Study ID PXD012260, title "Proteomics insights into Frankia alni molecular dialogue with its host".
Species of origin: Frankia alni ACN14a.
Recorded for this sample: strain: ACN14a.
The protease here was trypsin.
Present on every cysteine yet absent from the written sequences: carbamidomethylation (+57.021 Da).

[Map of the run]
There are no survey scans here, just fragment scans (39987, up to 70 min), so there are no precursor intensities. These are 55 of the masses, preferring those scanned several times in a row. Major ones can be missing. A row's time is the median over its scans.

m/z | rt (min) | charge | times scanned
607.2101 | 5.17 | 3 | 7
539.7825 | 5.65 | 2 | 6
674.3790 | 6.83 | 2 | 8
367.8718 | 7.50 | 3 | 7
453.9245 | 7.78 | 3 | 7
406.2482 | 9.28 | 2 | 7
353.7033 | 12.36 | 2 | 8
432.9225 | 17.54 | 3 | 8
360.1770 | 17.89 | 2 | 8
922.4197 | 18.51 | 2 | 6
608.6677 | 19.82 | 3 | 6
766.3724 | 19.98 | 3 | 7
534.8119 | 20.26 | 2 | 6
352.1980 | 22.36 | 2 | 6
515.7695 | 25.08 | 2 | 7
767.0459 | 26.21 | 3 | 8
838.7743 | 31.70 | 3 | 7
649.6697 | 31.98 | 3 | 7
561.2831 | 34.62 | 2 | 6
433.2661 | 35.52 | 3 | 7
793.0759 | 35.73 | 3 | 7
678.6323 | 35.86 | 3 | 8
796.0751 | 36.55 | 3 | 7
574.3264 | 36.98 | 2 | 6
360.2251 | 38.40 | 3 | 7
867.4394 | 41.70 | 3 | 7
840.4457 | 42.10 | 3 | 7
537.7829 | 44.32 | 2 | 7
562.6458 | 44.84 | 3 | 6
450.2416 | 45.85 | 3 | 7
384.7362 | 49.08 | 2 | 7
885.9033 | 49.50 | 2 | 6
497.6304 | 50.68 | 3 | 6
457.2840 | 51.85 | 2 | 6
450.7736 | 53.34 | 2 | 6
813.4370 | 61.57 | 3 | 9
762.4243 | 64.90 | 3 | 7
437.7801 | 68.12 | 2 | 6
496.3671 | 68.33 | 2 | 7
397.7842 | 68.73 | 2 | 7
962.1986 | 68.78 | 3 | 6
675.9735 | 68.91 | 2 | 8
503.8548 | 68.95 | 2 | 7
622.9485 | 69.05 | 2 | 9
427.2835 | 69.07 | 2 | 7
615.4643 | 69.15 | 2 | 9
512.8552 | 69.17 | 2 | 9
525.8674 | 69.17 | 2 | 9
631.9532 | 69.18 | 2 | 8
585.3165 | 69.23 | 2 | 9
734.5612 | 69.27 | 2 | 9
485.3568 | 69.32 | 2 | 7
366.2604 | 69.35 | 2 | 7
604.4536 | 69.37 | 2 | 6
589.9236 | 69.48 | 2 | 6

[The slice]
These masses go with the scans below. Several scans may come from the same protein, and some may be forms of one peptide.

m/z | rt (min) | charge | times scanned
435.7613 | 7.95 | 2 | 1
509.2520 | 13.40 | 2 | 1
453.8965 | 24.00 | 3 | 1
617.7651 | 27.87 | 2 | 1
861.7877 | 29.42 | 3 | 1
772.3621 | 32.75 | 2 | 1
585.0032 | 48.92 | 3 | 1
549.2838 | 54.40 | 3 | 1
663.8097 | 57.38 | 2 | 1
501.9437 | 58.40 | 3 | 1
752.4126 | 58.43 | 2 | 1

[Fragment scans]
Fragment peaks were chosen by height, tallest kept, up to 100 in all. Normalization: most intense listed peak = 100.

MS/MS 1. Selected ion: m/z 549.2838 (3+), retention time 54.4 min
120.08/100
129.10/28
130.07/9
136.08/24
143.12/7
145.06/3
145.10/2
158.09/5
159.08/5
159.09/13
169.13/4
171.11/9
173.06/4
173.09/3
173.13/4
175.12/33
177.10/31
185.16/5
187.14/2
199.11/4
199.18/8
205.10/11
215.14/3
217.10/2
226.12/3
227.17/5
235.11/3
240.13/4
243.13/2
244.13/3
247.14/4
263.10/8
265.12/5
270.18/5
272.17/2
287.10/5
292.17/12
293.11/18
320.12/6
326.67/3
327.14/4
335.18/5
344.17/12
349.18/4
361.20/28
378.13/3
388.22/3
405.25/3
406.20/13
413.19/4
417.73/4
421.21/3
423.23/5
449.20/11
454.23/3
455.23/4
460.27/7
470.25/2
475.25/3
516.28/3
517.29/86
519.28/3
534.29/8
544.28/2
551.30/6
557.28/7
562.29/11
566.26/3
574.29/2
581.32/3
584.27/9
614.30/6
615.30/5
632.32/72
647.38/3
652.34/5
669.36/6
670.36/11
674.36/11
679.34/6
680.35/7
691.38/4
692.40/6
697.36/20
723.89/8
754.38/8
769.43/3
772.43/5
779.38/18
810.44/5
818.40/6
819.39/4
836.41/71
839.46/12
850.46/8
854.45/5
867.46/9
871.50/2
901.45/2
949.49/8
Identified fragments: imm F at 120.08 | imm Y at 136.08 | LG-CO internal at 143.12 | y1-NH3+ at 158.09 | imm W at 159.09 | LG internal at 171.11 | y1+ at 175.12 | GF-CO internal at 177.10 | IL-CO internal at 199.18 | GF internal at 205.10 | EI-CO internal at 215.14 | IL internal at 227.17 | FD-CO internal at 235.11 | EI internal at 243.13 | FD internal at 263.10 | YE-CO internal at 265.12 | b2+ at 292.17 | YE internal at 293.11 | GFD internal at 320.12 | y2-NH3+ at 344.17 | b5++ at 349.18 | y2+ at 361.20 | YEI internal at 406.20 | KYE internal at 421.21 | b3+ at 455.23 | y3+ at 460.27 | y8++ at 475.25 | y4+ at 517.29 | YEIL internal at 519.28 | KYEI internal at 534.29 | b4-H2O+ at 566.26 | b4+ at 584.27 | y5-H2O+ at 614.30 | y5+ at 632.32 | a5+ at 669.36 | b5-H2O+ at 679.34 | b5+ at 697.36 | y6+ at 779.38 | b6+ at 810.44 | y7-H2O+ at 818.40 | y7+ at 836.41 | a7+ at 839.46 | b7+ at 867.46 | y8+ at 949.49
Putative peptide: YKYEILGFDGVWR
Posterior probability: 0.99
Alternative assignments: none
From: 1,4-alpha-glucan branching enzyme GlgB (glgB, Q0RDE2)
Probable co-eluting peptide: DGNLVDDFVLSHTGR (3+, m/z 548.94): b2+ at 173.06 | b3+ at 287.10 | y4+ at 470.25 | y5+ at 557.28 | y6+ at 670.36 | y7+ at 769.43

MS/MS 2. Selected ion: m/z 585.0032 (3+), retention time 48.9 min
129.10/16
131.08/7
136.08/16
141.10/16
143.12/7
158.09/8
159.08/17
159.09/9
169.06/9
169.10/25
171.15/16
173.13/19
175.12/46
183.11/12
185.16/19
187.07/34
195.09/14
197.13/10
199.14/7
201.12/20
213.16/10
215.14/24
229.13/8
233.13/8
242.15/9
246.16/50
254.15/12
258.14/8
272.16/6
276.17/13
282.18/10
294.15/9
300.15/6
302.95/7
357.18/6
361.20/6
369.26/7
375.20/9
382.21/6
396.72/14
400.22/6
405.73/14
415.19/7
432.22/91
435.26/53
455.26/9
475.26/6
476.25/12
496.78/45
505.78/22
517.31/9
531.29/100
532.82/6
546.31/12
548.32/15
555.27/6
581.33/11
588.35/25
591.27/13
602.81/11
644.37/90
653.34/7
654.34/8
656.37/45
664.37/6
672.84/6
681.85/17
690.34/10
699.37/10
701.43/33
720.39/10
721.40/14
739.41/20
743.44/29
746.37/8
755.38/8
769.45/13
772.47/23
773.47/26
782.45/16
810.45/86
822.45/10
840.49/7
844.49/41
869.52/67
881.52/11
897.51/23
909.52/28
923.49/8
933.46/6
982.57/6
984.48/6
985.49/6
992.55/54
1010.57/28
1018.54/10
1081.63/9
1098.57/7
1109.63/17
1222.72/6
Identified fragments: AS-CO internal at 131.08 | y1-NH3+ at 158.09 | AS internal at 159.08 | VT-CO internal at 173.13 | y1+ at 175.12 | VT-H2O internal at 183.11 | a2+ at 185.16 | DA internal at 187.07 | VT internal at 201.12 | b2+ at 213.16 | y2-NH3+ at 229.13 | y2+ at 246.16 | AVT-H2O internal at 254.15 | SAV internal at 258.14 | AVT internal at 272.16 | VGEA internal at 357.18 | b7-H2O++ at 361.20 | b3+ at 369.26 | y3+ at 375.20 | b8-H2O++ at 396.72 | b8++ at 405.73 | y4-NH3+ at 415.19 | y4+ at 432.22 | b9++ at 455.26 | b10-H2O++ at 496.78 | b10++ at 505.78 | y5+ at 531.29 | b11-H2O++ at 546.31 | b5+ at 581.33 | y6+ at 644.37 | b7-H2O+ at 721.40 | b7+ at 739.41 | y7+ at 743.44 | a8+ at 782.45 | b8+ at 810.45 | y8+ at 844.49 | a9+ at 881.52 | b9+ at 909.52 | a10+ at 982.57 | b10-H2O+ at 992.55 | b10+ at 1010.57 | a11+ at 1081.63 | b11+ at 1109.63 | b12+ at 1222.72
Putative peptide: VLRPDASAVTVLVGEAR
Posterior probability: 0.99
Alternative assignments: none
From: 1,4-alpha-glucan branching enzyme GlgB (glgB, Q0RDE2)

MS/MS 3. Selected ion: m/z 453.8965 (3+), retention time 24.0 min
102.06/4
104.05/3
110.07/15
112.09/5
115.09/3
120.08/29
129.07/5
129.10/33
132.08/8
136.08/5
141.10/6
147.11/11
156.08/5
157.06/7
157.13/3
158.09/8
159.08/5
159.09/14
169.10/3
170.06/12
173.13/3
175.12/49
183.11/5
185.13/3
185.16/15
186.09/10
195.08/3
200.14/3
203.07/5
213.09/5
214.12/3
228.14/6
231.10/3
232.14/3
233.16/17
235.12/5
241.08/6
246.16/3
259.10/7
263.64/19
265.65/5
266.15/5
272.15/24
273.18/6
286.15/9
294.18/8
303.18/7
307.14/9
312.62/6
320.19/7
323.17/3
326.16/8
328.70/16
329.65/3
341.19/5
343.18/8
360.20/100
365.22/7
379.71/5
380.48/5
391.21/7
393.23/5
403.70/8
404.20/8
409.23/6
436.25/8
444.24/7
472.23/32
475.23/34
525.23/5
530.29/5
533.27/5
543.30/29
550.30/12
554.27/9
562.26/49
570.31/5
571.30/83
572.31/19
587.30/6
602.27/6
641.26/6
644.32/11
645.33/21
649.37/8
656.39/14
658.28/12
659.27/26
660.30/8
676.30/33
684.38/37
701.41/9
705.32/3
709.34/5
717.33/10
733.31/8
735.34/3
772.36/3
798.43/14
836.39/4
Identified fragments: imm E at 102.06 | imm R-NH3 at 112.09 | y1-NH3+ at 158.09 | imm W at 159.09 | y1+ at 175.12 | GQ internal at 186.09 | SD internal at 203.07 | LN internal at 228.14 | b4++ at 286.15 | y2+ at 303.18 | b2-NH3+ at 326.16 | y6-H2O++ at 329.65 | y3+ at 360.20 | b6-NH3++ at 391.21 | a3+ at 444.24 | b3+ at 472.23 | y4+ at 475.23 | a4+ at 543.30 | b4-NH3+ at 554.27 | y5+ at 562.26 | b4+ at 571.30 | y10++ at 587.30 | a5+ at 656.39 | y6-NH3+ at 659.27 | y6+ at 676.30 | b5+ at 684.38 | y7-NH3+ at 772.36 | b6+ at 798.43
Putative peptide: WREVLNSDGQR
Posterior probability: 0.99
Alternative assignments: none
From: 1,4-alpha-glucan branching enzyme GlgB (glgB, Q0RDE2)
Probable co-eluting peptide: EEVNAAFK (2+, m/z 454.23): y1+ at 147.11 | y2+ at 294.18 | y3+ at 365.22 | y4+ at 436.25 | y5+ at 550.30 | y6+ at 649.37

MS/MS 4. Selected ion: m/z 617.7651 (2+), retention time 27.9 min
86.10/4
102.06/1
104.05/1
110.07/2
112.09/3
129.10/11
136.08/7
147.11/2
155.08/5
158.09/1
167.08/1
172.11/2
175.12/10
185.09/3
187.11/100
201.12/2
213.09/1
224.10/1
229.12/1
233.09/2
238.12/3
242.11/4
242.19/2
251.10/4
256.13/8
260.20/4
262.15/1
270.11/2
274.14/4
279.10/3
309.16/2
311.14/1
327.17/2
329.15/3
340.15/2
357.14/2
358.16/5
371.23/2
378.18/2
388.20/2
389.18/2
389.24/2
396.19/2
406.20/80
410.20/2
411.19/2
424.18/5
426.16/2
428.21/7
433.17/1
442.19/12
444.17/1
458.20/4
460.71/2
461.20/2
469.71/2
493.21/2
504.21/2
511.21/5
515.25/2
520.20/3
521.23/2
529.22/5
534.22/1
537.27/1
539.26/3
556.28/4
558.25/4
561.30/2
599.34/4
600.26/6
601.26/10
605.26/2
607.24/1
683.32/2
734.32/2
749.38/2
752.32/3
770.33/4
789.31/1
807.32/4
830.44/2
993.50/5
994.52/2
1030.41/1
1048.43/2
Identified fragments: imm Y at 136.08 | y2+ at 187.11 | SPG-H2O internal at 224.10 | SPG internal at 242.11 | a2+ at 251.10 | y3-H2O+ at 256.13 | DPG internal at 270.11 | y3+ at 274.14 | b2+ at 279.10 | PGTA internal at 327.17 | SPGS internal at 329.15 | y5-H2O+ at 410.20 | y5+ at 428.21 | b4+ at 433.17 | PGTAD internal at 442.19 | y6+ at 515.25 | PGTADS internal at 529.22 | b5+ at 534.22 | b6+ at 605.26 | b8-H2O+ at 789.31 | b8+ at 807.32 | b11-H2O+ at 1030.41 | b11+ at 1048.43
Putative peptide: YDPGTADSPGSPA
Posterior probability: 0.99
Alternative assignments: none
From: 1,4-alpha-glucan branching enzyme GlgB (glgB, Q0RDE2)

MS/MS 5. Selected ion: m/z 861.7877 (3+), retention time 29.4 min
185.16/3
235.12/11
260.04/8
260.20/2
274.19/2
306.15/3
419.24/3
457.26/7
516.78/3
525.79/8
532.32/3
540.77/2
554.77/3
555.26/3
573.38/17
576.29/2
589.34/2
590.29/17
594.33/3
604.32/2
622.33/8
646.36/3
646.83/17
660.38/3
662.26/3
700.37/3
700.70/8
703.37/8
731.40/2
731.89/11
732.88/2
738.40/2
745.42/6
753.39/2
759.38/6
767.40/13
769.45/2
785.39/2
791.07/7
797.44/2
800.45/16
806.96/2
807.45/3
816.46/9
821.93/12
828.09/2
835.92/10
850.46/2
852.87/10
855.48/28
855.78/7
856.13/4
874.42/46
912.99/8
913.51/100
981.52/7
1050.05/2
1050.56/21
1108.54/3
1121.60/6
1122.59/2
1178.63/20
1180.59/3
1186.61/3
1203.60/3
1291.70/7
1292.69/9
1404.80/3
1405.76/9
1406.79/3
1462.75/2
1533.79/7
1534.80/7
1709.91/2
Identified fragments: a2+ at 185.16 | PH internal at 235.12 | y2+ at 274.19 | PHA internal at 306.15 | PHAL internal at 419.24 | y9++ at 457.26 | y10-H2O++ at 516.78 | y10++ at 525.79 | PHALL internal at 532.32 | b10++ at 554.77 | y5+ at 573.38 | PHALLG internal at 589.34 | b11++ at 590.29 | a6+ at 594.33 | b6-H2O+ at 604.32 | b6+ at 622.33 | y13++ at 646.36 | b12++ at 646.83 | b13++ at 703.37 | a7+ at 731.40 | b14++ at 731.89 | y7+ at 745.42 | b7+ at 759.38 | b15++ at 767.40 | y23+++ at 791.07 | y16++ at 806.96 | y8+ at 816.46 | b16++ at 835.92 | y17++ at 855.48 | parent-H2O+++ at 855.78 | parent-NH3+++ at 856.13 | b8+ at 874.42 | y18++ at 912.99 | y9+ at 913.51 | y19++ at 981.52 | y20++ at 1050.05 | y10+ at 1050.56 | b10+ at 1108.54 | y11+ at 1121.60 | y12+ at 1178.63 | y13+ at 1291.70 | y14+ at 1404.80 | b13+ at 1405.76 | b14+ at 1462.75 | b15+ at 1533.79 | b15+ isotope at 1534.80 | y17+ at 1709.91
Putative peptide: LVNGTHHDPHALLGAHPAGDVTVVR
Posterior probability: 0.99
Alternative assignments: none
From: 1,4-alpha-glucan branching enzyme GlgB (glgB, Q0RDE2)

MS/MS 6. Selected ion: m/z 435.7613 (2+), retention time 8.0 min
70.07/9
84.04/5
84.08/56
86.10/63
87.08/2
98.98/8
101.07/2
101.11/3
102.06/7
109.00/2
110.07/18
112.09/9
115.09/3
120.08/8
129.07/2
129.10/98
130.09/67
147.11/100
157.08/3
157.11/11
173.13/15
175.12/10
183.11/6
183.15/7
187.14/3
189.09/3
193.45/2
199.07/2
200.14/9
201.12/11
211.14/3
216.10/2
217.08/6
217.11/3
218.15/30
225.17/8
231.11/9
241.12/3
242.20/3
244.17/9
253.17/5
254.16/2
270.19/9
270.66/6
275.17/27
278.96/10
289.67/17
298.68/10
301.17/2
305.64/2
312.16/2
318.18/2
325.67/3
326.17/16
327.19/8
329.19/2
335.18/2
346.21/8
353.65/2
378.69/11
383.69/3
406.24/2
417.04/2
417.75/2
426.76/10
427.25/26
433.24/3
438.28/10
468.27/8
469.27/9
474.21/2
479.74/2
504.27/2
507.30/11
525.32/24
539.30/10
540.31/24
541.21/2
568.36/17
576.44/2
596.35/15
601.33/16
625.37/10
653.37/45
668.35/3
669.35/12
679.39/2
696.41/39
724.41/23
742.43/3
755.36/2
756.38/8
Identified fragments: imm P at 70.07 | imm K-NH3 at 84.08 | imm L/I at 86.10 | AG-CO internal at 101.07 | imm K at 101.11 | imm R-NH3 at 112.09 | AG internal at 129.07 | y1-H2O+ at 129.10 | y1-NH3+ at 130.09 | y1+ at 147.11 | LP-CO internal at 183.15 | y2-H2O+ at 200.14 | y2-NH3+ at 201.12 | LP internal at 211.14 | SAG internal at 216.10 | y2+ at 218.15 | a2+ at 242.20 | b2-NH3+ at 253.17 | b5-H2O++ at 254.16 | b2+ at 270.19 | y3+ at 275.17 | b6-H2O++ at 289.67 | b6++ at 298.68 | y7++ at 301.17 | b7-H2O++ at 318.18 | b7++ at 327.19 | y4-NH3+ at 329.19 | y4+ at 346.21 | parent-H2O++ at 426.76 | parent-NH3++ at 427.25 | y5+ at 433.24 | b4+ at 438.28 | y6+ at 504.27 | b5-H2O+ at 507.30 | b5+ at 525.32 | a6+ at 568.36 | b6+ at 596.35 | y7+ at 601.33 | a7+ at 625.37 | b7+ at 653.37 | y8-H2O+ at 696.41 | b8+ at 724.41
Putative peptide: RLPASAGAK
Posterior probability: 0.99
Alternative assignments: none
From: YCII-related domain-containing protein (FRAAL5381, Q0REU2)

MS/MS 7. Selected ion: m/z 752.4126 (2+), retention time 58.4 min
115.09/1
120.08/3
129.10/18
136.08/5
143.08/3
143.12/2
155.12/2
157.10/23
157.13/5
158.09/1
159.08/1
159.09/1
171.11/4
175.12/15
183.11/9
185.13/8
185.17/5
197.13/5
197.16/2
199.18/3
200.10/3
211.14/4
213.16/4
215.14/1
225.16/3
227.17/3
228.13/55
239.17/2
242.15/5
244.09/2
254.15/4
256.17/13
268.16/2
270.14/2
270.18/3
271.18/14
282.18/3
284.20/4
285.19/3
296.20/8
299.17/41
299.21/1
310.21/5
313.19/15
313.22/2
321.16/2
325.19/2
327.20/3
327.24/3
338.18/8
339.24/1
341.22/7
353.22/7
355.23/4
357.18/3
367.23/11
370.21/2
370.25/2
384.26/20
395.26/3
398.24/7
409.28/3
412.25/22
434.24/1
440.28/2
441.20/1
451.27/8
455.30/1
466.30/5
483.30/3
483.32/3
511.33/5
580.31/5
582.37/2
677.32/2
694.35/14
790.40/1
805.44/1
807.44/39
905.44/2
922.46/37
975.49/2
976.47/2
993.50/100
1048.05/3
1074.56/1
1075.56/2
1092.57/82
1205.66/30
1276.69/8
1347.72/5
Identified fragments: AA-CO internal at 115.09 | a2+ at 129.10 | imm Y at 136.08 | AA internal at 143.08 | VA-CO internal at 143.12 | b2+ at 157.10 | AL-CO internal at 157.13 | y1-NH3+ at 158.09 | VA internal at 171.11 | y1+ at 175.12 | AL internal at 185.13 | LV-CO internal at 185.17 | LV internal at 213.16 | b3+ at 228.13 | VAA internal at 242.15 | NE internal at 244.09 | AAL internal at 256.17 | a4+ at 271.18 | ALV internal at 284.20 | b4+ at 299.17 | y2-NH3+ at 321.16 | y2+ at 338.18 | VAAL internal at 355.23 | LNE internal at 357.18 | a5+ at 384.26 | b5+ at 412.25 | y3-NH3+ at 434.24 | y3+ at 451.27 | b6+ at 511.33 | y4+ at 580.31 | b7+ at 582.37 | y5-NH3+ at 677.32 | y5+ at 694.35 | y6+ at 807.44 | y7-NH3+ at 905.44 | y7+ at 922.46 | y8-H2O+ at 975.49 | y8-NH3+ at 976.47 | y8+ at 993.50 | y9-H2O+ at 1074.56 | y9+ at 1092.57 | y10+ at 1205.66 | y11+ at 1276.69 | y12+ at 1347.72
Putative peptide: GVAALVADLNELYR
Posterior probability: 0.99
Alternative assignments: none
From: 1,4-alpha-glucan branching enzyme GlgB (glgB, Q0RDE2)

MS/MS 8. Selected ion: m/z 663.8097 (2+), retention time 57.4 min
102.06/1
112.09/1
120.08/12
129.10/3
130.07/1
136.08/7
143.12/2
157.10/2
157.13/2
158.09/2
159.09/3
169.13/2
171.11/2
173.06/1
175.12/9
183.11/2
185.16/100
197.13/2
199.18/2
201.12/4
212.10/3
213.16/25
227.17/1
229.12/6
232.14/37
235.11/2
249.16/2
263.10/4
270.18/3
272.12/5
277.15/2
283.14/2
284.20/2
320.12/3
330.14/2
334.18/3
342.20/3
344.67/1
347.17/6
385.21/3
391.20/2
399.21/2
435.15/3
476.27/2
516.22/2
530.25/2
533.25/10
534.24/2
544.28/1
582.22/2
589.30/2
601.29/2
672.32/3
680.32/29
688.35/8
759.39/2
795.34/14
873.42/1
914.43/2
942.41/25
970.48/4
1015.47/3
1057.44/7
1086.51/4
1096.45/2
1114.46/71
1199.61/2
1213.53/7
Identified fragments: imm R-NH3 at 112.09 | imm F at 120.08 | VG-CO internal at 129.10 | VG internal at 157.10 | y1-NH3+ at 158.09 | imm W at 159.09 | GD internal at 173.06 | y1+ at 175.12 | a2+ at 185.16 | b2+ at 213.16 | y2+ at 232.14 | DF-CO internal at 235.11 | DF internal at 263.10 | b3+ at 270.18 | VGD internal at 272.12 | GDF internal at 320.12 | y3-NH3+ at 330.14 | y3+ at 347.17 | b4+ at 385.21 | GDFD internal at 435.15 | y4-NH3+ at 516.22 | y4+ at 533.25 | y5+ at 680.32 | y6+ at 795.34 | y7+ at 942.41 | y8+ at 1057.44 | y9-H2O+ at 1096.45 | y9+ at 1114.46 | y10+ at 1213.53
Putative peptide: LVGDFDFWDGR
Posterior probability: 0.99
Alternative assignments: none
From: 1,4-alpha-glucan branching enzyme GlgB (glgB, Q0RDE2)

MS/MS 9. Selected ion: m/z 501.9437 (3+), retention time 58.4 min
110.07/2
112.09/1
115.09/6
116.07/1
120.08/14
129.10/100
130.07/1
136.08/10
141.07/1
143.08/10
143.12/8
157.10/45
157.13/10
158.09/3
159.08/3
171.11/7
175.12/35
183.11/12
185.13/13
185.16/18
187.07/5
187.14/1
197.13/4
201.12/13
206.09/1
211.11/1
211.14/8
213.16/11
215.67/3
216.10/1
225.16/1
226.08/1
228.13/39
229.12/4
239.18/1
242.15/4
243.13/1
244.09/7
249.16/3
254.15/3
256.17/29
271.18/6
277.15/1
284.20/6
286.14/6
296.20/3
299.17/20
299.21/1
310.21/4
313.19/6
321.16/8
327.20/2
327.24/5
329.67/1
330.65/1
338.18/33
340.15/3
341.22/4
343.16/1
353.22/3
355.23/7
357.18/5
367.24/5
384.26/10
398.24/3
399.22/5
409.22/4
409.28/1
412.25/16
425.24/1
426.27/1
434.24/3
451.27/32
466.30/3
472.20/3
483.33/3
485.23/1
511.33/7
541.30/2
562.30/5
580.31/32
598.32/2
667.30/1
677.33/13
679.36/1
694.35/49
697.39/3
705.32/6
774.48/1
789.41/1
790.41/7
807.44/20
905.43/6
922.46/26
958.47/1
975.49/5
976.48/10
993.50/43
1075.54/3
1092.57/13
Same neutral mass as scan 7, in a different charge state and at about the same time. Recurring here: scan 7's y2+, y3+, y4+, y5+, y6+, y7+, y8+ and y9+.
Identified fragments: imm R-NH3 at 112.09 | AA-CO internal at 115.09 | a2+ at 129.10 | imm Y at 136.08 | AA internal at 143.08 | VA-CO internal at 143.12 | b2+ at 157.10 | AL-CO internal at 157.13 | y1-NH3+ at 158.09 | AD-CO internal at 159.08 | VA internal at 171.11 | y1+ at 175.12 | AL internal at 185.13 | LV-CO internal at 185.16 | AD internal at 187.07 | DL-CO internal at 201.12 | LV internal at 213.16 | NE-CO internal at 216.10 | NE-H2O internal at 226.08 | b3+ at 228.13 | DL internal at 229.12 | VAA internal at 242.15 | EL internal at 243.13 | NE internal at 244.09 | LY-CO internal at 249.16 | AAL internal at 256.17 | a4+ at 271.18 | LY internal at 277.15 | ALV internal at 284.20 | VAD internal at 286.14 | b4+ at 299.17 | y2-NH3+ at 321.16 | y2+ at 338.18 | DLN internal at 343.16 | VAAL internal at 355.23 | LNE internal at 357.18 | a5+ at 384.26 | LVAD internal at 399.22 | b5+ at 412.25 | y3-NH3+ at 434.24 | y3+ at 451.27 | DLNE internal at 472.20 | a6+ at 483.33 | b6+ at 511.33 | y4-H2O+ at 562.30 | y4+ at 580.31 | y5-NH3+ at 677.33 | y5+ at 694.35 | b8+ at 697.39 | y6-NH3+ at 790.41 | y6+ at 807.44 | y7-NH3+ at 905.43 | y7+ at 922.46 | y8-H2O+ at 975.49 | y8-NH3+ at 976.48 | y8+ at 993.50 | y9-NH3+ at 1075.54 | y9+ at 1092.57
Putative peptide: GVAALVADLNELYR
Posterior probability: 0.99
Alternative assignments: none
From: 1,4-alpha-glucan branching enzyme GlgB (glgB, Q0RDE2)

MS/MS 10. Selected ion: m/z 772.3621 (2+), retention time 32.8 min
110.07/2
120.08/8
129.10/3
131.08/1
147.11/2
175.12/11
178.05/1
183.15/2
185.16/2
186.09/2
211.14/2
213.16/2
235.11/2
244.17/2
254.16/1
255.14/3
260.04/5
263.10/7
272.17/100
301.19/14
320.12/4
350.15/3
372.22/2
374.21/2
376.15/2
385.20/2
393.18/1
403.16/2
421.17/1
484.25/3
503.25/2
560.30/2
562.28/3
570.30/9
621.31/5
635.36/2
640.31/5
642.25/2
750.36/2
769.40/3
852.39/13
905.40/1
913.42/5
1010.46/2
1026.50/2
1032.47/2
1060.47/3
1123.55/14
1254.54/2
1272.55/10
Identified fragments: imm H at 110.07 | imm F at 120.08 | y1+ at 175.12 | PL-CO internal at 183.15 | PL internal at 211.14 | a2+ at 235.11 | y2-H2O+ at 254.16 | y2-NH3+ at 255.14 | b2+ at 263.10 | y2+ at 272.17 | b3+ at 320.12 | HPD internal at 350.15 | PLY internal at 374.21 | a4+ at 393.18 | b4-H2O+ at 403.16 | b4+ at 421.17 | y4+ at 484.25 | PLYE internal at 503.25 | y9++ at 562.28 | y5+ at 621.31 | PLYEH internal at 640.31 | y6+ at 750.36 | b8-H2O+ at 905.40 | y7+ at 913.42 | y8+ at 1026.50 | a9+ at 1032.47 | b9+ at 1060.47 | y9+ at 1123.55 | b11-H2O+ at 1254.54 | b11+ at 1272.55
Putative peptide: FDGTPLYEHPDPR
Posterior probability: 0.99
Alternative assignments: none
From: 1,4-alpha-glucan branching enzyme GlgB (glgB, Q0RDE2)

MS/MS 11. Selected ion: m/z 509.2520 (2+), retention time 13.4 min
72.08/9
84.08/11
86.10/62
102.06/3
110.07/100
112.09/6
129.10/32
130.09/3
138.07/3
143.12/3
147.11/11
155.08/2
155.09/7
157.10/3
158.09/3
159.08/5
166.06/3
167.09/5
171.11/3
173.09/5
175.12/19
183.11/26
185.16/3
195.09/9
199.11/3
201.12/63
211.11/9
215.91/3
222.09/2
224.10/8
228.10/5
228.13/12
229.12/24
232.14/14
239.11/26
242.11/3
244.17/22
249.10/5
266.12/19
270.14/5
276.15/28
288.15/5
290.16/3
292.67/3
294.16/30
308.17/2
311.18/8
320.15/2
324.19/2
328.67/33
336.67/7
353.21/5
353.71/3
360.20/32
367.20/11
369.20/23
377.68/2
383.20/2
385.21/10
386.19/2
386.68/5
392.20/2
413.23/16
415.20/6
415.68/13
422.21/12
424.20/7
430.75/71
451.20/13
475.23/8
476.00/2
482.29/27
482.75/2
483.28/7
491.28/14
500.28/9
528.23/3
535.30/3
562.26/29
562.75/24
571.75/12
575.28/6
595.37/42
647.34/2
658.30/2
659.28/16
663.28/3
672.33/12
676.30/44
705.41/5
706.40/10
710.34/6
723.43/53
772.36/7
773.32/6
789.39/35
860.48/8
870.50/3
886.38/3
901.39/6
Compared with scan 3, this peptide measures about 342.18 Da lighter. Shared peaks include scan 3's y1+, y3+, y4+, y5+ and y6+. Shifted by that mass: that scan's b4+ to 229.12 (b2+ here).
Identified fragments: imm V at 72.08 | imm L/I at 86.10 | a1+ at 102.06 | imm R-NH3 at 112.09 | y1-NH3+ at 158.09 | y1+ at 175.12 | a2+ at 201.12 | b2-H2O+ at 211.11 | b2+ at 229.12 | b3-H2O+ at 324.19 | y3+ at 360.20 | y7-H2O++ at 386.19 | y7-NH3++ at 386.68 | y4+ at 475.23 | y5+ at 562.26 | y6-NH3+ at 659.28 | y6+ at 676.30 | y7-NH3+ at 772.36 | y7+ at 789.39
Putative peptide: EVLNSDGQR
Posterior probability: 0.99
Alternative assignments: none
From: 1,4-alpha-glucan branching enzyme GlgB (glgB, Q0RDE2)
Probable co-eluting peptide: GVHQLLHGR (2+, m/z 508.79): b2+ at 157.10 | y2+ at 232.14 | b3+ at 294.16 | y3+ at 369.20 | b4+ at 422.21 | y4+ at 482.29 | b5+ at 535.30 | y5+ at 595.37 | y6+ at 723.43 | y7+ at 860.48

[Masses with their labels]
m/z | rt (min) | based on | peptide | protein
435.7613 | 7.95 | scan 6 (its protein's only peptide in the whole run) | RLPASAGAK | YCII-related domain-containing protein (Q0REU2) (rests on one peptide)
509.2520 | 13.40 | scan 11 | EVLNSDGQR | glgB
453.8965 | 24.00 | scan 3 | WREVLNSDGQR | glgB
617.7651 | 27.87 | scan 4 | YDPGTADSPGSPA | glgB
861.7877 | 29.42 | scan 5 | LVNGTHHDPHALLGAHPAGDVTVVR | glgB
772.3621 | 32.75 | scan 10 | FDGTPLYEHPDPR | glgB
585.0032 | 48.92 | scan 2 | VLRPDASAVTVLVGEAR | glgB
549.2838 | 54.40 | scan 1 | YKYEILGFDGVWR | glgB
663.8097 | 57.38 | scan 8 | LVGDFDFWDGR | glgB
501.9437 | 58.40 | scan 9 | GVAALVADLNELYR | glgB
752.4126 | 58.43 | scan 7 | GVAALVADLNELYR | glgB

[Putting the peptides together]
- Scans 1, 2, 3, 4, 5, 7, 8, 9, 10 and 11: 9 peptides of 1,4-alpha-glucan branching enzyme GlgB (glgB, Q0RDE2). These scans cover residues 97-138, 236-246, 272-284, 432-444, 677-690, 774-784 and 824-836 of its 836 residues.